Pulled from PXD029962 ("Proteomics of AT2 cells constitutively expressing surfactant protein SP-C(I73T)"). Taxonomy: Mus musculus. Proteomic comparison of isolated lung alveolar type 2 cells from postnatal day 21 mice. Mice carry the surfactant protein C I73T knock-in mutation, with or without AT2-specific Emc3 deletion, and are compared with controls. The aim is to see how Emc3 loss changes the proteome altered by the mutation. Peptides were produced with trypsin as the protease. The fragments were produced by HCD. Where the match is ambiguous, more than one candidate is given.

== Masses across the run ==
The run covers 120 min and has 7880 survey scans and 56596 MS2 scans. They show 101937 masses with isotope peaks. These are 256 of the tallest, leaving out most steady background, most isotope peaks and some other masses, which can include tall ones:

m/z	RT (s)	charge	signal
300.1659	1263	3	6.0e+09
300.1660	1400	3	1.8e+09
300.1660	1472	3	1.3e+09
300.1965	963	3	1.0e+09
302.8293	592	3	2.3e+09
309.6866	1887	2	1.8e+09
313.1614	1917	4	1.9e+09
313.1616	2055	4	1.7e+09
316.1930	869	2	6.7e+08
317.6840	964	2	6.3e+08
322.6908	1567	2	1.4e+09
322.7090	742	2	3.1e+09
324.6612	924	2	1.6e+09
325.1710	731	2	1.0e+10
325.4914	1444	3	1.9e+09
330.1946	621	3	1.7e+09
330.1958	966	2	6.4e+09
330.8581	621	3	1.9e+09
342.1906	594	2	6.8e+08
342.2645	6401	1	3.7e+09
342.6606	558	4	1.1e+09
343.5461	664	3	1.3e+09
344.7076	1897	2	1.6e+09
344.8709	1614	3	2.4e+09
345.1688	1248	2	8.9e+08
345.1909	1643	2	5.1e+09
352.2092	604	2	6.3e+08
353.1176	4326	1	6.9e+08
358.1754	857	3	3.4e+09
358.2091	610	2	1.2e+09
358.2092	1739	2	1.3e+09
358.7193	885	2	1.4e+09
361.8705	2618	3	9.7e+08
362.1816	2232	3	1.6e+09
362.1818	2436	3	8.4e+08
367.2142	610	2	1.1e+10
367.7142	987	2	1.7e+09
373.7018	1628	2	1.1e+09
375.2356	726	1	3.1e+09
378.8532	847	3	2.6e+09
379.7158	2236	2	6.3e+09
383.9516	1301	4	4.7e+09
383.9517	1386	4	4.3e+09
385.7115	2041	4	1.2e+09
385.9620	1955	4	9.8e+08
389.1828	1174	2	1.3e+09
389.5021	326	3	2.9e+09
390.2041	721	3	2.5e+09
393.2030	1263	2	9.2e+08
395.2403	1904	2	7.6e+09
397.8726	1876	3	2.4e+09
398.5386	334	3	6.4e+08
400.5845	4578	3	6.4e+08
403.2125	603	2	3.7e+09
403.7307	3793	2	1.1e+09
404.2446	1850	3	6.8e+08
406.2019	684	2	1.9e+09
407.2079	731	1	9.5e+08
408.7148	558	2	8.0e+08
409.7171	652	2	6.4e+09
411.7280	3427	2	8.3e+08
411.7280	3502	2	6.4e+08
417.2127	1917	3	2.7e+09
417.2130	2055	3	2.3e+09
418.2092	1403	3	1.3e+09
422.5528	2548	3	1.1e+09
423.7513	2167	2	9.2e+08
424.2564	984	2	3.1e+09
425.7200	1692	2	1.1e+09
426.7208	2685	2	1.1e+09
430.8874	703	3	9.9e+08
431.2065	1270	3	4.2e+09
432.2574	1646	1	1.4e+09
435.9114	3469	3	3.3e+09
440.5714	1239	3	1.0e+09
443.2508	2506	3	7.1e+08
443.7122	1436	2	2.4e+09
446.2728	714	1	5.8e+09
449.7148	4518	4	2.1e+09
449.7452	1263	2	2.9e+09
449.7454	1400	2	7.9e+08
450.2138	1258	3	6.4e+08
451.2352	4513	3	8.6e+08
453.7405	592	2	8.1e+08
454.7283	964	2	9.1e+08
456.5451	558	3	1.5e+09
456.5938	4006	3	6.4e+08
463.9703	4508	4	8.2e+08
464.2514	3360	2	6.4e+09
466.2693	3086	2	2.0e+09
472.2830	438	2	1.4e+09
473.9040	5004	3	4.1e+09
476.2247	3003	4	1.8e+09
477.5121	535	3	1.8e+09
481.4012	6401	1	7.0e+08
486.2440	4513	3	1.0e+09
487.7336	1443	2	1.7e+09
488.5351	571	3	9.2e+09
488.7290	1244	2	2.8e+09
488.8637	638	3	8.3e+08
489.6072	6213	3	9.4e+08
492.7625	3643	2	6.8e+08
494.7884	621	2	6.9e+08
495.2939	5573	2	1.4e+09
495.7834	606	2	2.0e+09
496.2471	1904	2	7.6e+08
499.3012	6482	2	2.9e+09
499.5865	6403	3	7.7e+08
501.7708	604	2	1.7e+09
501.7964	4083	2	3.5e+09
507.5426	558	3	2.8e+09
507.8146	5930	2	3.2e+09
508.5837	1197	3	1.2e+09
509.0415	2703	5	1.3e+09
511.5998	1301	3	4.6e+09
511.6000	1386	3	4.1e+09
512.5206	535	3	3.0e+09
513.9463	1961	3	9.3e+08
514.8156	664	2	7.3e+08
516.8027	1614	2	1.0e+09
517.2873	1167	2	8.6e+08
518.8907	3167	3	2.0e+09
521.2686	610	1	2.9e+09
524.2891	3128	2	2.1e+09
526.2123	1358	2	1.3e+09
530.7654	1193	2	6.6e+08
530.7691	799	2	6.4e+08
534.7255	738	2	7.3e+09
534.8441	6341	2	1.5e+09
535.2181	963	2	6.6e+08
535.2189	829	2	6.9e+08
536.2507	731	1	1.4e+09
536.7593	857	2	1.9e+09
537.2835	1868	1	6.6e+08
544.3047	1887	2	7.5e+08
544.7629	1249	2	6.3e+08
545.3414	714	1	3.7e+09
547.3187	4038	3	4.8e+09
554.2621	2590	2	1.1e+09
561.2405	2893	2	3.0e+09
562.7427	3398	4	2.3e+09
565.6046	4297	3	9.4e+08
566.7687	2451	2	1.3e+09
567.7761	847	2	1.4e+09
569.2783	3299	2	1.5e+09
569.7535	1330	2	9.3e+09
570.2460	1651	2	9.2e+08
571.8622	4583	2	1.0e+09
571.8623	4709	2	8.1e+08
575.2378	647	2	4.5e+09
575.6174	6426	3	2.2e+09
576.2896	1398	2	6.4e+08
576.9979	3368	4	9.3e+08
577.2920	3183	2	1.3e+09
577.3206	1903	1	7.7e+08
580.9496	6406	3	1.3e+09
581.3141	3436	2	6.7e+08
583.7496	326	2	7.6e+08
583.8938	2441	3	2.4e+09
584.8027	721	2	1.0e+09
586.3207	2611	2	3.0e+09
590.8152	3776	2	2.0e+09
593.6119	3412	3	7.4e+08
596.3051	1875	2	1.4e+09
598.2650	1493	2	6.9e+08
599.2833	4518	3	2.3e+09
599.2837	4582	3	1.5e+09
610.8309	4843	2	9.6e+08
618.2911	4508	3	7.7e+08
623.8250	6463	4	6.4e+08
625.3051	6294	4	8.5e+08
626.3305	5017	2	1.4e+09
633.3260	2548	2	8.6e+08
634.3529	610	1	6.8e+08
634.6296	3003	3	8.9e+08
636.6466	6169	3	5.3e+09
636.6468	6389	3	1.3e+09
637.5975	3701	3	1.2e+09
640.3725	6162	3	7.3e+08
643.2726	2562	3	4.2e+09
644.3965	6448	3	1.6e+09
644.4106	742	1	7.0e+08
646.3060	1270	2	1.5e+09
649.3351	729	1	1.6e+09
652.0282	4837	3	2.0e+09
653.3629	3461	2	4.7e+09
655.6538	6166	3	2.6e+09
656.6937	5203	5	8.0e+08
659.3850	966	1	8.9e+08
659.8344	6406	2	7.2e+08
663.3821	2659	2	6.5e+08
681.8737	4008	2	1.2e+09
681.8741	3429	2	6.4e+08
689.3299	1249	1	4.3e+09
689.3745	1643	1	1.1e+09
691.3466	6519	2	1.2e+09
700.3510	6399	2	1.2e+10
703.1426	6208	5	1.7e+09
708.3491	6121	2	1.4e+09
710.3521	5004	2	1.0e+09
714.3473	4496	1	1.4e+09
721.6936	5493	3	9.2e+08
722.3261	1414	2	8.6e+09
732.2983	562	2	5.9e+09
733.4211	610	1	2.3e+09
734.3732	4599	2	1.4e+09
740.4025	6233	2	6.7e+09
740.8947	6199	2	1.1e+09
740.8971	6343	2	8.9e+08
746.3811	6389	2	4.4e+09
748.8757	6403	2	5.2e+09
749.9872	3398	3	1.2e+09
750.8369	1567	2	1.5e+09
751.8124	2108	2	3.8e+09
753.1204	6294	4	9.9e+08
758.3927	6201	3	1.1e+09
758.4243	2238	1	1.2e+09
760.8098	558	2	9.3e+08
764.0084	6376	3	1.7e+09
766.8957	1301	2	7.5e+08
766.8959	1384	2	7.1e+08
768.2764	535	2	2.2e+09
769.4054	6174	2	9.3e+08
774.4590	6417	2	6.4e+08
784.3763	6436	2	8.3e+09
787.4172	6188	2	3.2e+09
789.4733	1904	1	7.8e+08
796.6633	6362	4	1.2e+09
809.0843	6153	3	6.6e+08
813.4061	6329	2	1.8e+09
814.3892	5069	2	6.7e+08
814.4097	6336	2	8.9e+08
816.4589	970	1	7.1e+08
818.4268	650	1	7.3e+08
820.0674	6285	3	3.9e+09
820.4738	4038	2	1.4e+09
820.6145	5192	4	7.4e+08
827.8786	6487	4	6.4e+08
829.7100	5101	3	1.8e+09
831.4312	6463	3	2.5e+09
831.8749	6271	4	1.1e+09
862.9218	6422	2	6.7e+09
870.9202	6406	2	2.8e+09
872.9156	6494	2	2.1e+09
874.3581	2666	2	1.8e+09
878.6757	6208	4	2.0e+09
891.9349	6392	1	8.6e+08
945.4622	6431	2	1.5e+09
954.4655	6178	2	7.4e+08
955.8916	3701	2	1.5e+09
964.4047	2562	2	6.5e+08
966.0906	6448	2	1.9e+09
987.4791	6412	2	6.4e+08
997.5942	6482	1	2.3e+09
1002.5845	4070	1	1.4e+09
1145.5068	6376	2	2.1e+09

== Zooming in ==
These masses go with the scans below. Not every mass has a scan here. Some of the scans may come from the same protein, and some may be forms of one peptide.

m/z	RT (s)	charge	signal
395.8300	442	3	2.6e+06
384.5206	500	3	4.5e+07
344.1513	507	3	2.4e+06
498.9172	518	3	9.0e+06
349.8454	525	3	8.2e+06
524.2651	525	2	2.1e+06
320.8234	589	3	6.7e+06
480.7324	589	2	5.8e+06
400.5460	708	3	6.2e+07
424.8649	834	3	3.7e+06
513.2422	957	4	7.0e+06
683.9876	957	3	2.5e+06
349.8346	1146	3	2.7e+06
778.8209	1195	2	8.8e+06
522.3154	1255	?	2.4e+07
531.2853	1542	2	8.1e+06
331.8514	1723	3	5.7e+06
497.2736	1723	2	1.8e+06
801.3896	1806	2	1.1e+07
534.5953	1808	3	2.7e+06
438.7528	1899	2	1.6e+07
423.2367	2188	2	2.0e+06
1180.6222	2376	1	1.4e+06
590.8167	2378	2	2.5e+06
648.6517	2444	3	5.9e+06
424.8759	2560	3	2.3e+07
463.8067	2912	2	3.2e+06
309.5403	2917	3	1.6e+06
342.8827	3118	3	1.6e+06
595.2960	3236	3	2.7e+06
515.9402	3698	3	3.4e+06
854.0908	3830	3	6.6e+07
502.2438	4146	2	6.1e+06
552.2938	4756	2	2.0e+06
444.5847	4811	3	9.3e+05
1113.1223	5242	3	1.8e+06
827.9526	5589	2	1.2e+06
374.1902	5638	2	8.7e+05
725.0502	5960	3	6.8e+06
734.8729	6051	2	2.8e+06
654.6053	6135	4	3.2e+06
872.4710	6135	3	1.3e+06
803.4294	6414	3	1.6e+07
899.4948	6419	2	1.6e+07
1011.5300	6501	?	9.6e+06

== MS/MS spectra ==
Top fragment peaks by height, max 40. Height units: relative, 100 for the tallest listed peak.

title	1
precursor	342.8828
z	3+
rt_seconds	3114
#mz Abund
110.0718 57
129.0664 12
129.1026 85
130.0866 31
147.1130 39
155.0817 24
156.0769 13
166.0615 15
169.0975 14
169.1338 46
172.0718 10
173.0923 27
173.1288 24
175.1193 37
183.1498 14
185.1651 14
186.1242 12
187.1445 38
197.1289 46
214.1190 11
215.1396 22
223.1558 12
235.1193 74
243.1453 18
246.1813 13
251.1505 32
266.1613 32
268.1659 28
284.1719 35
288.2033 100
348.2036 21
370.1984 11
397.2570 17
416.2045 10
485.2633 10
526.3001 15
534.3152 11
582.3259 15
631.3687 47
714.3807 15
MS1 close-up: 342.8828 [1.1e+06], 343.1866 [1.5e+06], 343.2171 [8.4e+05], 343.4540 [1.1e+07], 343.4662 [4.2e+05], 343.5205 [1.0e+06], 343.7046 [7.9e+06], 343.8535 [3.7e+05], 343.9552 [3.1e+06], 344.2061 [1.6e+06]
Ions assigned: 129.1026 y1-H2O+ | 147.1130 y1+ | 130.0866 y1-NH3+ | 582.3259 b7+ | 186.1242 a3+ | 214.1190 b3+
Peptide: GGVSLPALK[+57.0215]K
Conf.: 20%
Close rivals: [+57.0215]-GGVSLPALKK [15%]

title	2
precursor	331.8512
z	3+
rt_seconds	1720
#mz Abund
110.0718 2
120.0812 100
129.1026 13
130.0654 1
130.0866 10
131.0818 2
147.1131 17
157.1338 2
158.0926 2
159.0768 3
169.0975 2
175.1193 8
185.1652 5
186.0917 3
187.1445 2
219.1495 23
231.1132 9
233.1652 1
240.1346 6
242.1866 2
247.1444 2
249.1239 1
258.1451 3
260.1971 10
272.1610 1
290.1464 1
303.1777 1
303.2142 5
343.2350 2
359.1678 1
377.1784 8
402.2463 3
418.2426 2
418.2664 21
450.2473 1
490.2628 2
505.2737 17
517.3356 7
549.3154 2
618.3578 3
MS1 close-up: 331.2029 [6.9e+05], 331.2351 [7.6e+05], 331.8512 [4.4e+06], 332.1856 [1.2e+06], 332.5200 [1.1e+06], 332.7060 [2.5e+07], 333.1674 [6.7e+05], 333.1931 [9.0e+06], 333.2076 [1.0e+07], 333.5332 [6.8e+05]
Ions assigned: 120.0812 immonium F | 219.1495 internal FV-CO | 147.1131 y1+ | 505.2737 y4+ | 129.1026 y1-H2O+ | 130.0866 y1-NH3+ | 303.2142 y2+ | 618.3578 y5+ | 247.1444 internal FV | 418.2426 y3+ | 249.1239 a2+ | 359.1678 internal SDR
Peptide: EFVISDRK
Conf.: 99%
Close rivals: n/a

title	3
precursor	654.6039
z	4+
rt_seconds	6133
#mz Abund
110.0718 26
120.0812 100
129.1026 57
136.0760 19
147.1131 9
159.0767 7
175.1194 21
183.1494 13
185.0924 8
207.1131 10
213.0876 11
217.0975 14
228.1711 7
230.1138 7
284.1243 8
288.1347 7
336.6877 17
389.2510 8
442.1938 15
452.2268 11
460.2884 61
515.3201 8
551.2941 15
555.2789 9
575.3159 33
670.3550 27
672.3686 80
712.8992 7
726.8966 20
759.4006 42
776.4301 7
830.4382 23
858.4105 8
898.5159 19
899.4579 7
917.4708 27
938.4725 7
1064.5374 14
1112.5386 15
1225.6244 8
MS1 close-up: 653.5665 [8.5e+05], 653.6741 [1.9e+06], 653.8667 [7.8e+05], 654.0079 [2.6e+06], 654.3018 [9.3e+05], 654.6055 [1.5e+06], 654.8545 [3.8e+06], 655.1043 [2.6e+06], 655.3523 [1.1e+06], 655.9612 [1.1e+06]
Ions assigned: 120.0812 immonium F | 672.3686 y6+ | 460.2884 y4+ | 759.4006 y7+ | 575.3159 y5+ | 670.3550 b12++ | 917.4708 y9+ | 110.0718 immonium H | 830.4382 y8+ | 175.1194 y1+ | 726.8966 b13++ | 898.5159 b8+ | 336.6877 y6++ | 442.1938 internal PSQE | 1064.5374 y10+ | 213.0876 internal PD | 555.2789 internal PSQEL | 185.0924 internal PS | 389.2510 y3+ | 284.1243 internal PDA | 515.3201 b5+ | 159.0767 internal SA | 228.1711 b2+ | 776.4301 b14++ | 899.4579 y9-H2O+
Peptide: KVTSVVFHPSQELVFSASPDATIR
Conf.: 99%
Close rivals: n/a

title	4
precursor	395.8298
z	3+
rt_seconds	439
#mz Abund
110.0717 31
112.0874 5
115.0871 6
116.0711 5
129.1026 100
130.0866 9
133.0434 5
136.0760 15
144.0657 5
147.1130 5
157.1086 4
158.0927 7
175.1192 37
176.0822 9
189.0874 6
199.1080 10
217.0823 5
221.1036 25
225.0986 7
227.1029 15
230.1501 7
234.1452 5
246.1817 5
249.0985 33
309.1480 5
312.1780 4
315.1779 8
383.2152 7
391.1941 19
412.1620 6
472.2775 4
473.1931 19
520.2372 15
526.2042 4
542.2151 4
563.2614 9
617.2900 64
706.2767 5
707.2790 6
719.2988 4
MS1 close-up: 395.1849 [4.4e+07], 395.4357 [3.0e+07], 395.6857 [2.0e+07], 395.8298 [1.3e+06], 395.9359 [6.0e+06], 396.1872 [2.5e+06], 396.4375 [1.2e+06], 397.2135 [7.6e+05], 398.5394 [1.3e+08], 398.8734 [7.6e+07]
Ions assigned: 129.1026 y1-H2O+ | 249.0985 b2+ | 110.0717 immonium H | 221.1036 a2+ | 136.0760 immonium Y | 130.0866 y1-NH3+ | 412.1620 b3+ | 147.1130 y1+ | 234.1452 y2+ | 133.0434 immonium C(cam) | 526.2042 b4+
Peptide: [-17.0265]-QHYNC[+57.0215]EHSK
Conf.: 98%
Close rivals: n/a

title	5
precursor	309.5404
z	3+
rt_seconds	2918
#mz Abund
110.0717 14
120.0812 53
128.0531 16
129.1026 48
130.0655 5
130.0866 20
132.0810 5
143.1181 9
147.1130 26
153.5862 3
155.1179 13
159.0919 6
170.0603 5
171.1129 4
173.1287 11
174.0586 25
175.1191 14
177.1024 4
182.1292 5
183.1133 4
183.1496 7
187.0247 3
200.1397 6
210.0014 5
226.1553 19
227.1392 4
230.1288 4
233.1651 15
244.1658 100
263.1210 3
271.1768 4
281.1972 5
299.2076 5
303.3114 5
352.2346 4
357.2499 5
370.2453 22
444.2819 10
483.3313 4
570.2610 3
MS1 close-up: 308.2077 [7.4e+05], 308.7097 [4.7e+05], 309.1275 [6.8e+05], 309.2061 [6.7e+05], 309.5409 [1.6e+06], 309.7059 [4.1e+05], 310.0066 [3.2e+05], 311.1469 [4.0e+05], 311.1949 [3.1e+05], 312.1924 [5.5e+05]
Ions assigned: 244.1658 y2+ | 129.1026 y1-H2O+ | 147.1130 y1+ | 370.2453 b4+ | 130.0866 y1-NH3+ | 226.1553 y2-H2O+ | 233.1651 b5-H2O++ | 444.2819 y4+ | 143.1181 internal AV-CO | 200.1397 b2+ | 299.2076 b3+ | 281.1972 b3-H2O+ | 357.2499 y3+ | 182.1292 b2-H2O+ | 227.1392 y2-NH3+ | 483.3313 b5+ | 352.2346 b4-H2O+ | 183.1133 b2-NH3+ | 171.1129 internal AV
Peptide: KAVAISLPK
Conf.: 99%
Close rivals: n/a

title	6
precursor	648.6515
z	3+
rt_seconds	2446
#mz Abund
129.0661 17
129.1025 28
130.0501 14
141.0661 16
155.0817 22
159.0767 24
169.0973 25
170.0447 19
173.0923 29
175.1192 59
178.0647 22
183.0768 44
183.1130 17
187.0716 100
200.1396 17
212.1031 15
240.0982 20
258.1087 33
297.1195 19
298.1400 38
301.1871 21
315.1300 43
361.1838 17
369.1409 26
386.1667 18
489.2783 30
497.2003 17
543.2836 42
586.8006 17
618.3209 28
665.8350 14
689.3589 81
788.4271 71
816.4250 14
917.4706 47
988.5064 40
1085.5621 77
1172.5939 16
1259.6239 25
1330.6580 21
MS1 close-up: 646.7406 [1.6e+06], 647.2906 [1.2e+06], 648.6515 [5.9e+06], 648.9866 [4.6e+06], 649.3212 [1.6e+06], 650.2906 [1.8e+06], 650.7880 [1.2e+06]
Ions assigned: 187.0716 internal GE | 689.3589 y6+ | 1085.5621 y10+ | 788.4271 y7+ | 175.1192 y1+ | 917.4706 y8+ | 183.0768 b2-H2O+ | 315.1300 internal GEQ | 543.2836 y10++ | 988.5064 y9+ | 298.1400 internal PAE | 258.1087 b3+ | 489.2783 y4+ | 173.0923 a2+ | 618.3209 y5+ | 369.1409 b4-H2O+ | 169.0973 internal PA | 1259.6239 y12+ | 159.0767 internal AS | 1330.6580 y13+ | 240.0982 b3-H2O+ | 297.1195 internal GEQ-H2O | 386.1667 internal AGEQ | 200.1396 internal KA | 497.2003 b5-H2O+ | 361.1838 y3+ | 586.8006 y11++ | 129.0661 internal AG | 1172.5939 y11+ | 141.0661 internal AS-H2O | 665.8350 y13++
Peptide: EAGEQVASSPAEVAEKADR
Conf.: 99%
Close rivals: n/a

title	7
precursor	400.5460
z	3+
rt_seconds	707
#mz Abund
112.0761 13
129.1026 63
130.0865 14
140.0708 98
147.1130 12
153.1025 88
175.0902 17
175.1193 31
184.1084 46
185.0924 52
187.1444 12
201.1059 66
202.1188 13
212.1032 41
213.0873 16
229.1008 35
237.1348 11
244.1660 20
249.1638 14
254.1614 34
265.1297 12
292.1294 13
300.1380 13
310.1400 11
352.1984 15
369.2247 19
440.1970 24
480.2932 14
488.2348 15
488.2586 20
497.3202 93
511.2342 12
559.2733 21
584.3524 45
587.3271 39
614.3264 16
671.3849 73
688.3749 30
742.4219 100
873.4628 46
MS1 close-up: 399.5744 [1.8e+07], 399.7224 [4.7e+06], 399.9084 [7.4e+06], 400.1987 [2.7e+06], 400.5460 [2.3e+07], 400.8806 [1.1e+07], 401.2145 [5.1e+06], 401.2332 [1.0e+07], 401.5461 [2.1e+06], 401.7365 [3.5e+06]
Ions assigned: 742.4219 y7+ | 497.3202 y4+ | 671.3849 y6+ | 201.1059 internal PM-CO | 129.1026 y1-H2O+ | 185.0924 internal SP | 873.4628 y8+ | 584.3524 y5+ | 212.1032 b2-H2O+ | 229.1008 internal PM | 254.1614 internal PR | 440.1970 b4-H2O+ | 244.1660 y2+ | 213.0873 b2-NH3+ | 249.1638 y4++ | 480.2932 y4-NH3+ | 130.0865 y1-NH3+ | 202.1188 a2+ | 300.1380 internal PMA | 511.2342 b5-H2O+ | 147.1130 y1+ | 310.1400 b3-NH3+
Peptide: QTPMASSPRPK
Conf.: 99%
Close rivals: n/a

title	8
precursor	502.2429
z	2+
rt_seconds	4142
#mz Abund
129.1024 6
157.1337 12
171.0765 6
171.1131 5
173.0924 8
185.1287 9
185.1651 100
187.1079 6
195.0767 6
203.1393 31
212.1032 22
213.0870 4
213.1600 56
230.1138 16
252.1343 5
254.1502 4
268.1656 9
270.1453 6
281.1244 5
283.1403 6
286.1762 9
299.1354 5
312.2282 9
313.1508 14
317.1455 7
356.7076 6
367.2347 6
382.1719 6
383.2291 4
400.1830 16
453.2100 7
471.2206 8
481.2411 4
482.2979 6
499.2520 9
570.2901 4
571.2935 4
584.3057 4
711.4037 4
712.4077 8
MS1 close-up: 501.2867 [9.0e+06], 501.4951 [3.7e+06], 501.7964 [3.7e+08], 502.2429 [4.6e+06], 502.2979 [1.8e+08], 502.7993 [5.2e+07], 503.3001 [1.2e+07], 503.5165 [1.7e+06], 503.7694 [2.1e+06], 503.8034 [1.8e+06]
Ions assigned: -
Peptide: no peptide assigned

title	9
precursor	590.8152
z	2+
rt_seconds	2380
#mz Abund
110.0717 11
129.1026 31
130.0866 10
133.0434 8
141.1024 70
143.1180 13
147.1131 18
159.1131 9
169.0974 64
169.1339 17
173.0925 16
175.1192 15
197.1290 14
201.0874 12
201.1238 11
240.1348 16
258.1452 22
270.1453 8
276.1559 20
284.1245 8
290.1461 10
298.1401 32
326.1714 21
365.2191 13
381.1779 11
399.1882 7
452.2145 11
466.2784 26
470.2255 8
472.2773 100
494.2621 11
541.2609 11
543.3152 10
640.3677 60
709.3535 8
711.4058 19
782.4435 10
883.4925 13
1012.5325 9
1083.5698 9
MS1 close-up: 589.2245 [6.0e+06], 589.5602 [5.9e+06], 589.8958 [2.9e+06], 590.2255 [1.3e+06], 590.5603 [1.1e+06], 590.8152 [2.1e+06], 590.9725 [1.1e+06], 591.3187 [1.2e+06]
Ions assigned: 472.2773 y4+ | 141.1024 a2+ | 169.0974 b2+ | 640.3677 y6+ | 298.1401 b3+ | 129.1026 y1-H2O+ | 258.1452 y2-H2O+ | 326.1714 internal PVE | 276.1559 y2+ | 711.4058 y7+ | 147.1131 y1+ | 169.1339 internal PV-CO | 240.1348 internal AAP | 173.0925 internal TA | 197.1290 internal PV | 365.2191 internal PAPV | 883.4925 y9+ | 201.0874 internal AE | 381.1779 b4-H2O+ | 541.2609 b6+ | 452.2145 b5-H2O+ | 494.2621 internal PAPVE | 543.3152 y5+ | 782.4435 y8+ | 130.0866 y1-NH3+ | 1012.5325 y10+ | 1083.5698 y11+ | 470.2255 b5+ | 270.1453 a3+ | 709.3535 b8+ | 399.1882 b4+
Peptide: PAETAAPAPVEK
Conf.: 99%
Close rivals: n/a

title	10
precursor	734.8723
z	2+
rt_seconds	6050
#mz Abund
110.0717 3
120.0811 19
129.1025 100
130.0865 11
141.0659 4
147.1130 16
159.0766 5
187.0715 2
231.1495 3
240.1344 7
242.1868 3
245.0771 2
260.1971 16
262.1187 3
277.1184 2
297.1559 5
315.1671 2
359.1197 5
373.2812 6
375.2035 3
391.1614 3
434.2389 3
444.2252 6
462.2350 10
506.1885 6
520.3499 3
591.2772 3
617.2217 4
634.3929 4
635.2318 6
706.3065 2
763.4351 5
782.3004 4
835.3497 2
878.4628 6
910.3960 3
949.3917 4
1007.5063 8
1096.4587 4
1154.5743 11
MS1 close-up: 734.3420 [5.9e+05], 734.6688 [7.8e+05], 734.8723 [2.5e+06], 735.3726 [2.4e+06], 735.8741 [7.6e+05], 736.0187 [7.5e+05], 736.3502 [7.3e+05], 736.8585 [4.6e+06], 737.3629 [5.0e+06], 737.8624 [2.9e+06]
Ions assigned: 129.1025 y1-H2O+ | 120.0811 immonium F | 260.1971 y2+ | 147.1130 y1+ | 130.0865 y1-NH3+ | 1154.5743 y9+ | 462.2350 b4+ | 1007.5063 y8+ | 444.2252 b4-H2O+ | 878.4628 y7+ | 373.2812 y3+ | 506.1885 internal DENF | 159.0766 a2+ | 359.1197 internal DEN | 763.4351 y6+ | 297.1559 b3-H2O+ | 634.3929 y5+ | 949.3917 b8+ | 1096.4587 b9+ | 520.3499 y4+ | 375.2035 internal NFI | 242.1868 y2-H2O+ | 391.1614 internal ENF | 591.2772 b5+ | 262.1187 internal NF | 434.2389 a4+ | 245.0771 internal ED | 187.0715 b2+ | 277.1184 internal FE | 315.1671 b3+ | 835.3497 b7+ | 706.3065 b6+
Peptide: GEKFEDENFILK
Conf.: 99%
Close rivals: n/a

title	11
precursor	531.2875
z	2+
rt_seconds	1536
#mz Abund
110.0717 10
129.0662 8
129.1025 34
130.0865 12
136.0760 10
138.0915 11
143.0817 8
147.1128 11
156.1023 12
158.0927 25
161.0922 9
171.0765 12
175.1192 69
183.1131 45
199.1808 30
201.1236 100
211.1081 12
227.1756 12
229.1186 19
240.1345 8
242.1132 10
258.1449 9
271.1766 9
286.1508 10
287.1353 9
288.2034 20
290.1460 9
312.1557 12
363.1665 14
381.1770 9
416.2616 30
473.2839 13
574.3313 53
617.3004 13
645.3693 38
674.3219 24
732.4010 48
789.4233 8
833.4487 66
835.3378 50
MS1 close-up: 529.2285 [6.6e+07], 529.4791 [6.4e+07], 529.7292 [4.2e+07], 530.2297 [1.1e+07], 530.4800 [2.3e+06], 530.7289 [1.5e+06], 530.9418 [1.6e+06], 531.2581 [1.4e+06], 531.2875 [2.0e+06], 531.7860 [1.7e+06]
Ions assigned: 201.1236 a2+ | 175.1192 y1+ | 833.4487 y8+ | 574.3313 y5+ | 732.4010 y7+ | 645.3693 y6+ | 158.0927 y1-NH3+ | 288.2034 y2+ | 229.1186 b2+ | 473.2839 y4+ | 312.1557 b3-H2O+ | 211.1081 b2-H2O+ | 271.1766 y2-NH3+ | 287.1353 internal ATN
Peptide: EVTSATNALR
Conf.: 90%
Close rivals: n/a

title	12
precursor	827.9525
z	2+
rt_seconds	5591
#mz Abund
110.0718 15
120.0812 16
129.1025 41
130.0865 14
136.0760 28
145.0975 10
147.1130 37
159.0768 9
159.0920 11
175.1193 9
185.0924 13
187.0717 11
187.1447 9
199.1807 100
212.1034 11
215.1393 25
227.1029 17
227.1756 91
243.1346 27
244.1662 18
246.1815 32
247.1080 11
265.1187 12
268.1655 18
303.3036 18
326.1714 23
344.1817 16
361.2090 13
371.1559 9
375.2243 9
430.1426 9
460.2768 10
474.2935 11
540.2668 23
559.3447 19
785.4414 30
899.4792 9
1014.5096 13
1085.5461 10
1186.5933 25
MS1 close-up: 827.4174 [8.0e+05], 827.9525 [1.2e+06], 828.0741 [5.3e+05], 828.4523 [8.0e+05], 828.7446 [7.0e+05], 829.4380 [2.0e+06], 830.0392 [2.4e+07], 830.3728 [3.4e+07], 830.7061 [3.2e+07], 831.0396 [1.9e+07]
Ions assigned: 199.1807 a2+ | 227.1756 b2+ | 129.1025 y1-H2O+ | 147.1130 y1+ | 246.1815 y2+ | 785.4414 y7+ | 243.1346 internal LE | 1186.5933 y11+ | 215.1393 internal LE-CO | 540.2668 internal PEVVD | 326.1714 internal PEV | 559.3447 y5+ | 227.1029 internal PE | 344.1817 y3-NH3+ | 130.0865 y1-NH3+ | 361.2090 y3+ | 1014.5096 y9+ | 187.0717 internal AD | 212.1034 internal NP | 1085.5461 y10+ | 460.2768 y4+ | 159.0768 internal AD-CO | 899.4792 y8+
Peptide: LLLETADNPEVVDVK
Conf.: 99%
Close rivals: n/a

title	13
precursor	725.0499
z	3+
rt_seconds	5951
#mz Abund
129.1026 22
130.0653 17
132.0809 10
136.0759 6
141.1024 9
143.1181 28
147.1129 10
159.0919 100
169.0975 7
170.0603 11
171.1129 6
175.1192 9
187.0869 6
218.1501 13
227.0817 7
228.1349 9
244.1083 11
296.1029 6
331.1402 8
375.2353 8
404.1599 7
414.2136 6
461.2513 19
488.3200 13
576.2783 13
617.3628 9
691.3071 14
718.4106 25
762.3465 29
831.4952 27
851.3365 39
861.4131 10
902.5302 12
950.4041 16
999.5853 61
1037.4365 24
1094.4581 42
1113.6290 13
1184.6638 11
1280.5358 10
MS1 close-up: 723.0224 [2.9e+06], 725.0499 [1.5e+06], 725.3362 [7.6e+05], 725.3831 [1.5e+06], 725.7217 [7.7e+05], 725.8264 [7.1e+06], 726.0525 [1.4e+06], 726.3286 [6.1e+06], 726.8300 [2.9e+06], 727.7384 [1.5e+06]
Ions assigned: 999.5853 y9+ | 762.3465 b7+ | 831.4952 y7+ | 718.4106 y6+ | 691.3071 b6+ | 488.3200 y4+ | 1113.6290 y10+ | 902.5302 y8+ | 1184.6638 y11+ | 861.4131 b8+ | 617.3628 y5+ | 175.1192 y1+ | 375.2353 y3+ | 404.1599 b3+
Peptide: C[+57.0215]KDISSAVQANPALTELSLR
Conf.: 99%
Close rivals: n/a

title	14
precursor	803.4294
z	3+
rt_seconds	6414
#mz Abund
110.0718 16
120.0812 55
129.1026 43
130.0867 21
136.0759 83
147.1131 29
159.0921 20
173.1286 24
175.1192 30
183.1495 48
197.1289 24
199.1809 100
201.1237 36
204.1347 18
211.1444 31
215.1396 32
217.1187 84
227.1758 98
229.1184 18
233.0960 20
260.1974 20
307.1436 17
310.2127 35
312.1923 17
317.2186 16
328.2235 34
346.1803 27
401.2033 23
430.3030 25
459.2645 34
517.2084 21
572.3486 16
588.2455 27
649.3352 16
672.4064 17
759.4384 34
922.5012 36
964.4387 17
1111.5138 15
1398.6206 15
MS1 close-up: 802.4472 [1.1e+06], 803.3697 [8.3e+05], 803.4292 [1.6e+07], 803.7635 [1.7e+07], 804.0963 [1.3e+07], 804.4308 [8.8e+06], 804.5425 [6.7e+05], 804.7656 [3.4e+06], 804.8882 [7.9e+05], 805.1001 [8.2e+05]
Ions assigned: 199.1809 a2+ | 227.1758 b2+ | 136.0759 immonium Y | 183.1495 internal LP-CO | 129.1026 y1-H2O+ | 201.1237 internal VE-CO | 922.5012 y9+ | 310.2127 b3-H2O+ | 328.2235 b3+ | 459.2645 b4+ | 759.4384 y8+ | 215.1396 internal IT | 211.1444 internal LP | 147.1131 y1+ | 346.1803 internal ITM | 588.2455 internal PSSMNA | 430.3030 y4+ | 197.1289 internal IT-H2O | 130.0867 y1-NH3+ | 517.2084 internal PSSMN | 260.1974 y2+ | 233.0960 internal TM | 229.1184 internal VE | 672.4064 y7+ | 572.3486 b5+
Peptide: IITMLPSSMNAVEVYSGANGILK
Conf.: 90%
Close rivals: n/a

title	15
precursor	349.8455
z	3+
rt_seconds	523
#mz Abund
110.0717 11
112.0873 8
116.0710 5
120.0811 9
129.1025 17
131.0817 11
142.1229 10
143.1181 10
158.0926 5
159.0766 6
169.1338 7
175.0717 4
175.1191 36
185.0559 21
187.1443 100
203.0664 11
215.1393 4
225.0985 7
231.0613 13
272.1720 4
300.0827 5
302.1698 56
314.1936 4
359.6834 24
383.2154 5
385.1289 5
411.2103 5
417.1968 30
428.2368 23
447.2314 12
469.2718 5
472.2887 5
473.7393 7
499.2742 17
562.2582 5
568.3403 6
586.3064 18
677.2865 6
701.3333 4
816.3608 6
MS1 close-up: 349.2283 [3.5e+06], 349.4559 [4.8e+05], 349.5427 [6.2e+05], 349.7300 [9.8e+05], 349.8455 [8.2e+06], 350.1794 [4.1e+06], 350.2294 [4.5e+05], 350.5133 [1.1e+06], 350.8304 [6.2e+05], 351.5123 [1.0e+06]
Ions assigned: 187.1443 a2+ | 302.1698 y5++ | 175.1191 y1+ | 417.1968 y7++ | 359.6834 y6++ | 428.2368 y3-NH3+ | 185.0559 internal DS-H2O | 586.3064 y5-NH3+ | 499.2742 y4-NH3+ | 231.0613 internal DD | 131.0817 internal SA-CO | 203.0664 internal DS | 112.0873 immonium R-NH3 | 473.7393 y8++ | 159.0766 internal SA | 816.3608 y7-NH3+ | 158.0926 y1-NH3+ | 314.1936 y2-NH3+ | 701.3333 y6-NH3+ | 175.0717 internal DS-CO | 215.1393 b2+
Peptide: TLDDSANRR
Conf.: 99%
Close rivals: n/a

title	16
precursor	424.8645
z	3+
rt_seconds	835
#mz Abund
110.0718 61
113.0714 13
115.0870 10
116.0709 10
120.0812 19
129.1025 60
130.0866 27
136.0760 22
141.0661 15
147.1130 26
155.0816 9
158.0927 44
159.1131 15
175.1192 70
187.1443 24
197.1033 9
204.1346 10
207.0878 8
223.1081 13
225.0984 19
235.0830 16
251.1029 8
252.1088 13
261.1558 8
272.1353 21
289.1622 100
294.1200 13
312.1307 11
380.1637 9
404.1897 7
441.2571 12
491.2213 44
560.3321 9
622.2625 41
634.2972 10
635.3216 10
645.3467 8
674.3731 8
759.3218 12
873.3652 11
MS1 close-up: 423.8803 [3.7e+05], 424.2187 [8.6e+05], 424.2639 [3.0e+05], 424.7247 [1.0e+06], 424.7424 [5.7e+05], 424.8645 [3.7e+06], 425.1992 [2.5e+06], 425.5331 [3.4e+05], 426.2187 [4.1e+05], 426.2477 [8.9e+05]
Ions assigned: 289.1622 y2+ | 175.1192 y1+ | 110.0718 immonium H | 491.2213 y4+ | 158.0927 a2+ | 622.2625 y5+ | 272.1353 y2-NH3+ | 252.1088 internal NH | 759.3218 y6+ | 873.3652 y7+ | 634.2972 b6-NH3+ | 380.1637 y6++ | 404.1897 y3+
Peptide: NATLNHMSDNR
Conf.: 99%
Close rivals: n/a

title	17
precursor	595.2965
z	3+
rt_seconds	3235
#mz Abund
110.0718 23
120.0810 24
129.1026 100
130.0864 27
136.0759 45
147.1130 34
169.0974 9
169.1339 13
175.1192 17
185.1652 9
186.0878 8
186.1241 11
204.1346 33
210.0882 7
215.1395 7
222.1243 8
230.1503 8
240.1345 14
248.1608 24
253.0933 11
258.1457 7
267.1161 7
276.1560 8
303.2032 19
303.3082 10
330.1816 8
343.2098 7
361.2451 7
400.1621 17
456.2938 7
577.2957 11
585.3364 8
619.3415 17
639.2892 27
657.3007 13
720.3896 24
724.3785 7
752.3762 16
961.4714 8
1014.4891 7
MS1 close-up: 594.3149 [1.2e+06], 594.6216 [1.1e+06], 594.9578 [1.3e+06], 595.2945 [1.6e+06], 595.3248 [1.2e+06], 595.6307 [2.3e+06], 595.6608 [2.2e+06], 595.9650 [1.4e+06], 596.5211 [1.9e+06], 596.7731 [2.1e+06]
Ions assigned: 129.1026 y1-H2O+ | 136.0759 immonium Y | 147.1130 y1+ | 204.1346 y2+ | 130.0864 y1-NH3+ | 639.2892 b5-H2O+ | 120.0810 immonium F | 720.3896 y8+ | 110.0718 immonium H | 303.2032 y3+ | 619.3415 y7+ | 400.1621 internal FDH | 752.3762 b6-H2O+ | 240.1345 b2-H2O+ | 657.3007 b5+ | 186.1241 y2-H2O+ | 253.0933 internal DH | 230.1503 a2+ | 1014.4891 y10+ | 258.1457 b2+
Peptide: EKFDHIMYTGSTAVGK
Conf.: 99%
Close rivals: n/a

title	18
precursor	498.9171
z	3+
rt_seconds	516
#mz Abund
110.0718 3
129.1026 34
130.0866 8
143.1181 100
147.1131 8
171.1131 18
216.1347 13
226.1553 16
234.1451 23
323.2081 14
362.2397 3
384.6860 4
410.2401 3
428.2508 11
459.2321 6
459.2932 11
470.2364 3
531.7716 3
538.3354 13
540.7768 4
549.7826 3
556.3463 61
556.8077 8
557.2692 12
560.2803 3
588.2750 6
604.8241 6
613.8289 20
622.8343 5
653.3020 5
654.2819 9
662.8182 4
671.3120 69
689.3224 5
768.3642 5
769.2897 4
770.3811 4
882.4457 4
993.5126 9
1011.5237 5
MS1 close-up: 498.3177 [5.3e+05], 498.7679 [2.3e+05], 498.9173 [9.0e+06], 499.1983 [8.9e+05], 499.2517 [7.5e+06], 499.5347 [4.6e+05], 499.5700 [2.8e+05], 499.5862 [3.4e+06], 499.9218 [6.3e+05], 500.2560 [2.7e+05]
Ions assigned: 143.1181 a2+ | 556.3463 y5+ | 129.1026 y1-H2O+ | 234.1451 y2+ | 613.8289 y11-H3PO4++ | 171.1131 b2+ | 226.1553 internal PK | 323.2081 internal PPK | 538.3354 y5-H2O+ | 216.1347 y2-H2O+ | 459.2932 y4+ | 556.8077 y10-H3PO4++ | 147.1131 y1+ | 130.0866 y1-NH3+ | 459.2321 internal NSTR | 662.8182 y11++ | 410.2401 internal PPKS | 362.2397 y3+
Peptide: AVNSTRET[+79.9663]PPKSK
Conf.: 50%
Close rivals: AVNS[+79.9663]TRETPPKSK [40%]; AVNST[+79.9663]RETPPKSK [5%]

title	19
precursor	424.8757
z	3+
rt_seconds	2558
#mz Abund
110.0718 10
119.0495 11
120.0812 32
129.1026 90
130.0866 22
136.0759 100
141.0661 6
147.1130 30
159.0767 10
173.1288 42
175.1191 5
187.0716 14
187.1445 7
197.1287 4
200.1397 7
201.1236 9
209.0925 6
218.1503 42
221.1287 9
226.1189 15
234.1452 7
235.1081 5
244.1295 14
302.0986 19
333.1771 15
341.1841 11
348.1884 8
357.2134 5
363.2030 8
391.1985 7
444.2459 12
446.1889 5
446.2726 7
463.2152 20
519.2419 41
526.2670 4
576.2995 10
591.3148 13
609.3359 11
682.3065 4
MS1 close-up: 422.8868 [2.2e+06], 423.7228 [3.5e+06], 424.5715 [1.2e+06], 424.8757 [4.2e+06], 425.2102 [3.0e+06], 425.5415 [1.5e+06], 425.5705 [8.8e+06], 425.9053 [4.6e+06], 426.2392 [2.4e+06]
Ions assigned: 136.0759 immonium Y | 129.1026 y1-H2O+ | 173.1288 a2+ | 218.1503 y2+ | 519.2419 y5+ | 120.0812 immonium F | 147.1130 y1+ | 130.0866 y1-NH3+ | 302.0986 internal GED | 333.1771 y3+ | 187.0716 internal GE | 591.3148 b5+ | 444.2459 b4+ | 159.0767 internal GE-CO | 201.1236 b2+ | 200.1397 y2-H2O+ | 391.1985 internal KDF | 682.3065 y6+
Peptide: SLKDFYGEDAK
Conf.: 99%
Close rivals: n/a
Probable co-eluting peptide: DKILGATIDNSK/3 at m/z 425.57, with 234.1452 y2+ | 244.1295 b2+ | 348.1884 y3+ | 357.2134 b3+ | 463.2152 y4+ | 576.2995 y5+

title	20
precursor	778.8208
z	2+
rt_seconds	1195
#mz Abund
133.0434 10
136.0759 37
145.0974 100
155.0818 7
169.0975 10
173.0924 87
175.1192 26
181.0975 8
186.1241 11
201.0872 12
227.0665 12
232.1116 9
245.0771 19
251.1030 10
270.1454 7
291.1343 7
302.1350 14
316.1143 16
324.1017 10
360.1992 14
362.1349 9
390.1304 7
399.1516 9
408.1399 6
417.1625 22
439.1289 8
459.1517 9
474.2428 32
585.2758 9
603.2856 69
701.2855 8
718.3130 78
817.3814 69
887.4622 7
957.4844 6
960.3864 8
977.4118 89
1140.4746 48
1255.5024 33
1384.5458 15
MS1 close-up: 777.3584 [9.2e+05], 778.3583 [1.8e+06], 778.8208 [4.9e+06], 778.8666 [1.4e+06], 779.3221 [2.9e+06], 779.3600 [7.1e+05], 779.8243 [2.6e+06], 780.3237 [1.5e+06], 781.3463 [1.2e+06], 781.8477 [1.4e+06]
Ions assigned: 145.0974 a2+ | 977.4118 y8+ | 173.0924 b2+ | 718.3130 y6+ | 817.3814 y7+ | 603.2856 y5+ | 1140.4746 y9+ | 136.0759 immonium Y | 1255.5024 y10+ | 474.2428 y4+ | 175.1192 y1+ | 417.1625 b4+ | 245.0771 internal ED | 316.1143 internal AED | 1384.5458 y11+ | 360.1992 y3+ | 302.1350 b3+ | 227.0665 internal ED-H2O | 201.0872 internal AE | 133.0434 immonium C(cam) | 324.1017 internal YC[+57.0215] | 585.2758 y5-H2O+ | 399.1516 b4-H2O+ | 439.1289 internal DYC[+57.0215] | 701.2855 y6-NH3+ | 960.3864 y8-NH3+ | 390.1304 internal EDY-H2O | 155.0818 b2-H2O+ | 408.1399 internal EDY
Peptide: TAEDYC[+57.0215]VDENGQR
Conf.: 99%
Close rivals: n/a

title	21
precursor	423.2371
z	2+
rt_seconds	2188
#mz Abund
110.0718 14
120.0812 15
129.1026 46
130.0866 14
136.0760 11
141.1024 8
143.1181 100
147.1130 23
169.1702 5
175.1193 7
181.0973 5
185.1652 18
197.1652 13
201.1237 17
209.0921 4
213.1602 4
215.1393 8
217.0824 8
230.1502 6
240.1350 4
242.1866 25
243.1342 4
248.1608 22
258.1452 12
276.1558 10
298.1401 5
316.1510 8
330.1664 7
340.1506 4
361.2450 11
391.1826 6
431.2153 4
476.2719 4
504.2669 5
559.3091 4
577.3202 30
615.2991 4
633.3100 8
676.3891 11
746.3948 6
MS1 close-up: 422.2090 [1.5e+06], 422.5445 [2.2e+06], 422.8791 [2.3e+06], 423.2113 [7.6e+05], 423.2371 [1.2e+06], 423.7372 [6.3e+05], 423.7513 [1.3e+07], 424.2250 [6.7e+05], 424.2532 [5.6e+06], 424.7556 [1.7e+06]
Ions assigned: 129.1026 y1-H2O+ | 147.1130 y1+ | 185.1652 a2+ | 130.0866 y1-NH3+ | 258.1452 y2-H2O+ | 276.1558 y2+ | 633.3100 y5+ | 391.1826 y3+ | 746.3948 y6+ | 504.2669 y4+ | 213.1602 b2+ | 615.2991 y5-H2O+
Peptide: VLELDEK
Conf.: 99%
Close rivals: n/a

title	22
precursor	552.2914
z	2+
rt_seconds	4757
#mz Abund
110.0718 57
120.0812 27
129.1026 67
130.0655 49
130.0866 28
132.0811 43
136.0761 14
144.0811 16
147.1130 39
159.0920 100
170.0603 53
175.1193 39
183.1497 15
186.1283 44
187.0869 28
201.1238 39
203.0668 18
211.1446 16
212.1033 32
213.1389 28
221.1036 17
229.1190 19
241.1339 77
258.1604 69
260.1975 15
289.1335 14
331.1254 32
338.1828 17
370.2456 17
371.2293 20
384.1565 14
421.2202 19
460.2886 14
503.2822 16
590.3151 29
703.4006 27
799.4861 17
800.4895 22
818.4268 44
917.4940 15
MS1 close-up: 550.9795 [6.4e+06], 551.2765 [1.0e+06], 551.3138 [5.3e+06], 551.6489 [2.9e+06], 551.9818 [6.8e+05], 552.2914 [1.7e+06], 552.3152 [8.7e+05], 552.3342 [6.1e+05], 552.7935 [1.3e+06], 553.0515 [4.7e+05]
Ions assigned: 159.0920 immonium W | 258.1604 a2+ | 129.1026 y1-H2O+ | 818.4268 y7+ | 147.1130 y1+ | 331.1254 internal SDQ | 590.3151 y5+ | 130.0866 y1-NH3+ | 703.4006 y6+ | 371.2293 y3-NH3+ | 370.2456 y3-H2O+ | 503.2822 y4+ | 260.1975 y2+ | 917.4940 y8+
Peptide: WVDISDQLK
Conf.: 99%
Close rivals: n/a

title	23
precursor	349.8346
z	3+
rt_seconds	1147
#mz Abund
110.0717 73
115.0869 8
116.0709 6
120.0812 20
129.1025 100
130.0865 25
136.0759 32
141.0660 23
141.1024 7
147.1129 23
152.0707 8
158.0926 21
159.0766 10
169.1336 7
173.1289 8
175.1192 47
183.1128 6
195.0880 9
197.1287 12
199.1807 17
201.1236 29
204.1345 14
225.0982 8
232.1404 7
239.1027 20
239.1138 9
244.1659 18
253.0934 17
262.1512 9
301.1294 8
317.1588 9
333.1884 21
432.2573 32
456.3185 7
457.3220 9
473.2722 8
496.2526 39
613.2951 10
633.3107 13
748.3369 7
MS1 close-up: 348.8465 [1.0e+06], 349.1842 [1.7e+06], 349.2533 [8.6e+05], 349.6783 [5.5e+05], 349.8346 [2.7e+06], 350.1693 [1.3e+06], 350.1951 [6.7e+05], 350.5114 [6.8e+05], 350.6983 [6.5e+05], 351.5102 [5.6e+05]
Ions assigned: 110.0717 immonium H | 175.1192 y1+ | 496.2526 y4+ | 136.0759 immonium Y | 333.1884 y3+ | 158.0926 y1-NH3+ | 633.3107 y5+ | 159.0766 a2+ | 317.1588 y5++ | 232.1404 y2+ | 748.3369 y6+
Peptide: ADLDHYTGR
Conf.: 99%
Close rivals: n/a

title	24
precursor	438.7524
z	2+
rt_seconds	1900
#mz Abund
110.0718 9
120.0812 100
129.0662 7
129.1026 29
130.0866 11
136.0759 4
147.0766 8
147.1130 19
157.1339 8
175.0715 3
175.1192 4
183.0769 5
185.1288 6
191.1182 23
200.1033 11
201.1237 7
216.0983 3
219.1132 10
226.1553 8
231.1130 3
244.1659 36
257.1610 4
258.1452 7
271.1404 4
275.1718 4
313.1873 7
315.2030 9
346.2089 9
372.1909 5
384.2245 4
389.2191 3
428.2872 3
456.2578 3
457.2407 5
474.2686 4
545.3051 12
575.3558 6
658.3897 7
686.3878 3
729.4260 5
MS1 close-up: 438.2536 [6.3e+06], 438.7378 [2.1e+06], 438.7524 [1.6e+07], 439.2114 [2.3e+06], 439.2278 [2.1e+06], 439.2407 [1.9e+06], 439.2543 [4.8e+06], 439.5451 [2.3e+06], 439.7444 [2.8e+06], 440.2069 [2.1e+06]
Ions assigned: 120.0812 immonium F | 129.1026 y1-H2O+ | 191.1182 a2+ | 147.1130 y1+ | 545.3051 y5+ | 130.0866 y1-NH3+ | 200.1033 internal AQ | 219.1132 b2+ | 346.2089 y3+ | 157.1339 internal AL-CO | 658.3897 y6+ | 258.1452 y2-NH3+ | 313.1873 internal LAQ | 185.1288 internal AL | 457.2407 y4-NH3+ | 729.4260 y7+ | 257.1610 y2-H2O+ | 275.1718 y2+ | 384.2245 internal ALAQ | 271.1404 internal AQA | 474.2686 y4+ | 456.2578 y4-H2O+
Peptide: FALAQAQK
Conf.: 99%
Close rivals: n/a

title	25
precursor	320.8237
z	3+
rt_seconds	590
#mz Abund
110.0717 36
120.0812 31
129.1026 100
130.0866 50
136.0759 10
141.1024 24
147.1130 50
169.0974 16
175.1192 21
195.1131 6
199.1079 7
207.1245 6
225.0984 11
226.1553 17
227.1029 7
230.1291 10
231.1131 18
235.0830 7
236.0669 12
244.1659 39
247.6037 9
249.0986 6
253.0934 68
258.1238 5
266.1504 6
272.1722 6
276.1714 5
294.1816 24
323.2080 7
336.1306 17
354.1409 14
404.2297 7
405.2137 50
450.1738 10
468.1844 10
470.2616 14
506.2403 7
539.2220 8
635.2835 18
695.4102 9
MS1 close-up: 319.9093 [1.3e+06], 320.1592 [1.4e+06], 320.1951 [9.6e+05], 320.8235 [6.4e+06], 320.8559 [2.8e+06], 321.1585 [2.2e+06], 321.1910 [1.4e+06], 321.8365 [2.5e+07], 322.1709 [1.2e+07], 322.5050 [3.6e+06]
Ions assigned: 129.1026 y1-H2O+ | 253.0934 b2+ | 147.1130 y1+ | 130.0866 y1-NH3+ | 405.2137 y3-NH3+ | 110.0717 immonium H | 120.0812 immonium F | 294.1816 y2+ | 336.1306 b3-H2O+ | 354.1409 b3+ | 225.0984 a2+ | 450.1738 b4-H2O+ | 468.1844 b4+ | 539.2220 b5+ | 404.2297 y3-H2O+ | 235.0830 b2-H2O+ | 276.1714 y2-H2O+
Peptide: DHTNAQFK
Conf.: 99%
Close rivals: n/a

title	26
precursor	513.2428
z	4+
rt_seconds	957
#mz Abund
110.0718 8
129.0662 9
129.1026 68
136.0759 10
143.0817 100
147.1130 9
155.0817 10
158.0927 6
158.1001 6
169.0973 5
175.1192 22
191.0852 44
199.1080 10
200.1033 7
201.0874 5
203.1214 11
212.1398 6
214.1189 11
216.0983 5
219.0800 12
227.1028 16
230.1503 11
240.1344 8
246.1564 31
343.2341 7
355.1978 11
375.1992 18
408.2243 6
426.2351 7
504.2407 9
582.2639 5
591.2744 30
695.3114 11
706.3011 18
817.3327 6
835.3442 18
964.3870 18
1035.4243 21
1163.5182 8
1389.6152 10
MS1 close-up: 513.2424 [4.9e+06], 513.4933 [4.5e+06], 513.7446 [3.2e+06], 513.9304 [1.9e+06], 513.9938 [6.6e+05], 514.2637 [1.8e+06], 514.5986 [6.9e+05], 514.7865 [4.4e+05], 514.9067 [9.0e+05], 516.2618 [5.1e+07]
Ions assigned: 191.0852 a2+ | 246.1564 y2+ | 591.2744 y5+ | 175.1192 y1+ | 1035.4243 y9+ | 835.3442 y7+ | 706.3011 y6+ | 964.3870 y8+ | 375.1992 y3+ | 227.1028 internal PE | 219.0800 b2+ | 355.1978 internal KPE | 695.3114 y12++ | 214.1189 internal VN | 230.1503 internal TK | 199.1080 internal PE-CO | 1389.6152 y12+ | 504.2407 y4+ | 1163.5182 y10+ | 426.2351 internal PEKA | 158.0927 y1-NH3+ | 212.1398 internal TK-H2O | 817.3327 y7-H2O+ | 216.0983 internal NT | 582.2639 y10++ | 201.0874 internal AE
Peptide: SMVNTKPEKAEEDSEEAR
Conf.: 99%
Close rivals: n/a

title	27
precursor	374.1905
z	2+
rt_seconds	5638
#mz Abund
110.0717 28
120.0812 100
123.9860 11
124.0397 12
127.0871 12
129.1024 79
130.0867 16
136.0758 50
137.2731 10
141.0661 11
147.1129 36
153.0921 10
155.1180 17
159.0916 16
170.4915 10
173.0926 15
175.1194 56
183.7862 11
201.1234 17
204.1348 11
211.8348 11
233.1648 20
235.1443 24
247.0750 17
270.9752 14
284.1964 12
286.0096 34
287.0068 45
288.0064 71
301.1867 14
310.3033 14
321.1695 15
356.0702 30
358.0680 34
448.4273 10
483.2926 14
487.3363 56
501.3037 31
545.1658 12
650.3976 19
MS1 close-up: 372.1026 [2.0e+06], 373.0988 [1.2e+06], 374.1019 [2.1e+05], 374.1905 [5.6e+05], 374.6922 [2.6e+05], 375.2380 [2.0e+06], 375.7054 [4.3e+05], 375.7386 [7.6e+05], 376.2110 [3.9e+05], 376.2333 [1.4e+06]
Ions assigned: -
Peptide: no confident match

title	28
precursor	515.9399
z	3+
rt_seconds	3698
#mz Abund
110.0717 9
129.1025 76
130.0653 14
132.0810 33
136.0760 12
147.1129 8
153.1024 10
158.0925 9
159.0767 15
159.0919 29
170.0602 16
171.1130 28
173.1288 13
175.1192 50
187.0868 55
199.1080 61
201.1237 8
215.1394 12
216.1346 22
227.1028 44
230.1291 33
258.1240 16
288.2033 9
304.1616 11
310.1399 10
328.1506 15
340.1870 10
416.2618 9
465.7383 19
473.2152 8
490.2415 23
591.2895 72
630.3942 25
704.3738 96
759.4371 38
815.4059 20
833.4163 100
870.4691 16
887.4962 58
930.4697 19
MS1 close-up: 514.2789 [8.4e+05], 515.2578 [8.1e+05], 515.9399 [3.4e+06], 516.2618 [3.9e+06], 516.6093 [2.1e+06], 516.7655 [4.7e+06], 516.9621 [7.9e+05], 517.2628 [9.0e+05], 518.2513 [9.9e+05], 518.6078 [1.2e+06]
Ions assigned: 887.4962 y7+ | 175.1192 y1+ | 759.4371 y6+ | 230.1291 a2+ | 159.0919 immonium W | 630.3942 y5+ | 258.1240 b2+ | 870.4691 y7-NH3+ | 158.0925 y1-NH3+ | 288.2033 y2+ | 416.2618 y3+
Peptide: AWDASKQELTQLR
Conf.: 99%
Close rivals: n/a
Probable co-eluting peptide: TPELTWER/2 at m/z 516.27, with 199.1080 b2+ | 304.1616 y2+ | 328.1506 b3+ | 490.2415 y3+ | 591.2895 y4+ | 704.3738 y5+ | 833.4163 y6+ | 930.4697 y7+

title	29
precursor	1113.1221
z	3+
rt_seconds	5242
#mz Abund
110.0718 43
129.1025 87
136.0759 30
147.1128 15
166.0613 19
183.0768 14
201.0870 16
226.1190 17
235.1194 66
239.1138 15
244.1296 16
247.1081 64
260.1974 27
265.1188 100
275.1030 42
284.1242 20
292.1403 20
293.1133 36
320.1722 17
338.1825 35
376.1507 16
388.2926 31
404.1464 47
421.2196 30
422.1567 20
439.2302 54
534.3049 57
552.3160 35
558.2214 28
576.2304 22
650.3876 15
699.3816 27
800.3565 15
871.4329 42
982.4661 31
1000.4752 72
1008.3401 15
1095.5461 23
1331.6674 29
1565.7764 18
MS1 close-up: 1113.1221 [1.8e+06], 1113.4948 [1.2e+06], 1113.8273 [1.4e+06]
Ions assigned: 110.0718 immonium H | 800.3565 y8+ | 239.1138 y5++
Peptide: SLAAAAPN[+0.9840]GNSGSNSWEEGSSGSSSDEEHGGGGMR
Conf.: 40%
Close rivals: SLAAAAPNGN[+0.9840]SGSNSWEEGSSGSSSDEEHGGGGMR [10%]; SLAAAAPNGNSGSN[+0.9840]SWEEGSSGSSSDEEHGGGGMR [5%]

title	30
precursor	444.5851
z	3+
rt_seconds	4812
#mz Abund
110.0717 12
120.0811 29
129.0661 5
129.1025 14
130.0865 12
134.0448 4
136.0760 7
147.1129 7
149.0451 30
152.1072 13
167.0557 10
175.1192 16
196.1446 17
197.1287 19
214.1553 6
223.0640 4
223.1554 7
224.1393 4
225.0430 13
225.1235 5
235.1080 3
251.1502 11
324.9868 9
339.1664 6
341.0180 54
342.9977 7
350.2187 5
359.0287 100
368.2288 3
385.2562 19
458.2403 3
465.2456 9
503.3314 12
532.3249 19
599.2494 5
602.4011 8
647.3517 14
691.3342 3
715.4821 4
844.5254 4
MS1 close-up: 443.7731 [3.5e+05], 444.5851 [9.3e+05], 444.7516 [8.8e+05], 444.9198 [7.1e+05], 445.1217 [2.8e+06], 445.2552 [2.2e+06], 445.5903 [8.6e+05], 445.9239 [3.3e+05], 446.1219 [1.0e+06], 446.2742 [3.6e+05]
Ions assigned: 175.1192 y1+ | 503.3314 y4+ | 602.4011 y5+ | 339.1664 b3-H2O+ | 214.1553 a2+ | 225.1235 b2-NH3+ | 599.2494 b5-H2O+ | 715.4821 y6+ | 844.5254 y7+ | 224.1393 b2-H2O+
Peptide: QLDMELVSIKR
Conf.: 90%
Close rivals: n/a

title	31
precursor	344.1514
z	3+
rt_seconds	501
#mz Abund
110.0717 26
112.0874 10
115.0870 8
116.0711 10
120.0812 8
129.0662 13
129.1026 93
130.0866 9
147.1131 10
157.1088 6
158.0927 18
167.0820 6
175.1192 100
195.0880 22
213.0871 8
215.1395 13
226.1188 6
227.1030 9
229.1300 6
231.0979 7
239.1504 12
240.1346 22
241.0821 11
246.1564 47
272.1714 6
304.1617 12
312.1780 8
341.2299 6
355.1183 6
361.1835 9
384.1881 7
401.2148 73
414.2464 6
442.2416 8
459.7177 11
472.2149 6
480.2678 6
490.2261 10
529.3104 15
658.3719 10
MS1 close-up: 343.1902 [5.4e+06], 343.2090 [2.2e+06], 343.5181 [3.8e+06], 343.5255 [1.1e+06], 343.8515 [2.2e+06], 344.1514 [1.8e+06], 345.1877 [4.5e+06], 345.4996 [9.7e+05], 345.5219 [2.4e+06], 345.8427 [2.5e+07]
Ions assigned: 175.1192 y1+ | 246.1564 y2+ | 110.0717 immonium H | 195.0880 b2+ | 158.0927 y1-NH3+ | 112.0874 immonium R-NH3 | 490.2261 y4+ | 361.1835 y3+ | 229.1300 y2-NH3+ | 157.1088 y1-H2O+ | 472.2149 y4-H2O+ | 355.1183 b3+
Peptide: GHC[+57.0215]SVEDAR
Conf.: 99%
Close rivals: n/a

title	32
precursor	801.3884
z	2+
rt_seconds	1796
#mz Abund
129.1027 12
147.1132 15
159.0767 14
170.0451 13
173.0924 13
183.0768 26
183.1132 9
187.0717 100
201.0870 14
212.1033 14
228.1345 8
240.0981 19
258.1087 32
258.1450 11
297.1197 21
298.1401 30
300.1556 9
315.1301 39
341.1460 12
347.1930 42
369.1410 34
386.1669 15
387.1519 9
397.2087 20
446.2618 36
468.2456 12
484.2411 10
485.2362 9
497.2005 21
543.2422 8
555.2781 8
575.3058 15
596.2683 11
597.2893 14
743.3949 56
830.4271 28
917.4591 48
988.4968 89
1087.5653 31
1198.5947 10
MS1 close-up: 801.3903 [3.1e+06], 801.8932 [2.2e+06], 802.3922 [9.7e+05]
Compared with scan 6, the neutral mass is about 342.17 Da lighter. The peaks in common include scan 6's b3+. Shifted by that mass: that scan's y4+ to 147.1132 (y1+ here), y6+ to 347.1930 (y3+ here), y7+ to 446.2618 (y4+ here), y8+ to 575.3058 (y5+ here), y10+ to 743.3949 (y7+ here).
Ions assigned: 187.0717 internal GE | 988.4968 y10+ | 743.3949 y7+ | 917.4591 y9+ | 347.1930 y3+ | 315.1301 internal GEQ | 446.2618 y4+ | 369.1410 b4-H2O+ | 258.1087 b3+ | 1087.5653 y11+ | 298.1401 internal PAE | 830.4271 y8+ | 183.0768 b2-H2O+ | 497.2005 b5-H2O+ | 297.1197 internal GEQ-H2O | 397.2087 internal PAEV | 240.0981 b3-H2O+ | 147.1132 y1+ | 386.1669 internal AGEQ | 575.3058 y5+ | 159.0767 internal AS | 597.2893 internal PAEVAE | 201.0870 b2+ | 173.0924 a2+ | 468.2456 internal PAEVA | 129.1027 y1-H2O+ | 258.1450 y2-H2O+ | 596.2683 b6-H2O+ | 1198.5947 y12-NH3+ | 387.1519 b4+ | 300.1556 internal AEV | 228.1345 internal QV
Peptide: EAGEQVASSPAEVAEK
Conf.: 99%
Close rivals: n/a

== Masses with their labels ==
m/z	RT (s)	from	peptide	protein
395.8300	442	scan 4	[-17.0265]-QHYNC[+57.0215]EHSK	Serpinh1
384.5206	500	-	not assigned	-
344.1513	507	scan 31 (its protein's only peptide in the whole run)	GHC[+57.0215]SVEDAR	Isg20 (or a close relative) (rests on one peptide)
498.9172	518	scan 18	AVNSTRET[+79.9663]PPKSK (site uncertain)	Hp1bp3
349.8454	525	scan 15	TLDDSANRR	Adsl
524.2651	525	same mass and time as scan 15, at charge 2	TLDDSANRR	Adsl
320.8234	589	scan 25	DHTNAQFK	Ndufs3
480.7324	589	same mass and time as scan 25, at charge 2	DHTNAQFK	Ndufs3
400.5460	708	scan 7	QTPMASSPRPK	Hp1bp3
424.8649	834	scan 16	NATLNHMSDNR	Bltp3b
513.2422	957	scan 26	SMVNTKPEKAEEDSEEAR	Cdc37
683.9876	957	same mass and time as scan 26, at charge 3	SMVNTKPEKAEEDSEEAR	Cdc37
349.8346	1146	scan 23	ADLDHYTGR	Phldb2
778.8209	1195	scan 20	TAEDYC[+57.0215]VDENGQR	Acsl4
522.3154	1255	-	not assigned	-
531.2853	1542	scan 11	EVTSATNALR	Snrpa
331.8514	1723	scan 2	EFVISDRK	Cotl1
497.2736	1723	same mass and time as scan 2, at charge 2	EFVISDRK	Cotl1
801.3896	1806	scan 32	EAGEQVASSPAEVAEK	Hibadh
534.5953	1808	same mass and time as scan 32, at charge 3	EAGEQVASSPAEVAEK	Hibadh
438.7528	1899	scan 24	FALAQAQK	Tomm70
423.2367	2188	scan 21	VLELDEK	Ccdc170
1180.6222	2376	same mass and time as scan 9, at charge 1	PAETAAPAPVEK	H1-5
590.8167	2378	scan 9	PAETAAPAPVEK	H1-5
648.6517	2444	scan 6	EAGEQVASSPAEVAEKADR	Hibadh
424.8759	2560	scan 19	SLKDFYGEDAK	Aldh3a1
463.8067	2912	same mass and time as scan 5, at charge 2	KAVAISLPK	Serpinh1
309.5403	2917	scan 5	KAVAISLPK	Serpinh1
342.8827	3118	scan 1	GGVSLPALK[+57.0215]K (only a guess)	H1-5, if the peptide is right
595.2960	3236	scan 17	EKFDHIMYTGSTAVGK	Aldh3a1
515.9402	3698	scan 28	AWDASKQELTQLR	Ccdc170
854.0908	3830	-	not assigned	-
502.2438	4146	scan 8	not assigned	-
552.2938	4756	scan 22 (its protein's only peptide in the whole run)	WVDISDQLK	Nudt9 (rests on one peptide)
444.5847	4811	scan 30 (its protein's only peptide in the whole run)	QLDMELVSIKR	Rcor1 (rests on one peptide)
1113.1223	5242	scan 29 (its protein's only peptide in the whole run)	SLAAAAPN[+0.9840]GNSGSNSWEEGSSGSSSDEEHGGGGMR (only a guess)	Rcor1, if the peptide is right (rests on one peptide)
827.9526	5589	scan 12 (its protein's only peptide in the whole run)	LLLETADNPEVVDVK	Ankrd44 (rests on one peptide)
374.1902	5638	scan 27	not assigned	-
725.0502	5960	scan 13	C[+57.0215]KDISSAVQANPALTELSLR	Rnh1
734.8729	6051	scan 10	GEKFEDENFILK	Ppia
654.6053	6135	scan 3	KVTSVVFHPSQELVFSASPDATIR	Prpf19
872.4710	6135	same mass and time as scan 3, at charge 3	KVTSVVFHPSQELVFSASPDATIR	Prpf19
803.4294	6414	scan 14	IITMLPSSMNAVEVYSGANGILK	Hibadh
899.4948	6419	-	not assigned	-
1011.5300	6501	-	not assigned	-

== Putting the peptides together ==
- Scans 4 and 5: 2 peptides of Serpin H1 (Serpinh1, P19324). These scans cover residues 151-159 and 299-307 of its 417 residues.
- Scans 6, 14 and 32: 3 peptides of 3-hydroxyisobutyrate dehydrogenase, mitochondrial (Hibadh, Q99L13). These scans cover residues 79-120 of its 335 residues.
- Scans 7 and 18: 2 peptides of Heterochromatin protein 1-binding protein 3 (Hp1bp3, Q3TEA8). These scans cover residues 44-56 and 152-162 of its 554 residues.
- Scans 17 and 19: 2 peptides of Aldehyde dehydrogenase, dimeric NADP-preferring (Aldh3a1, P47739). These scans cover residues 179-194 and 267-277 of its 453 residues.
- Scans 21 and 28: 2 peptides of Coiled-coil domain containing 170 (Ccdc170, D3YXL0). These scans cover residues 143-149 and 290-302 of its 722 residues.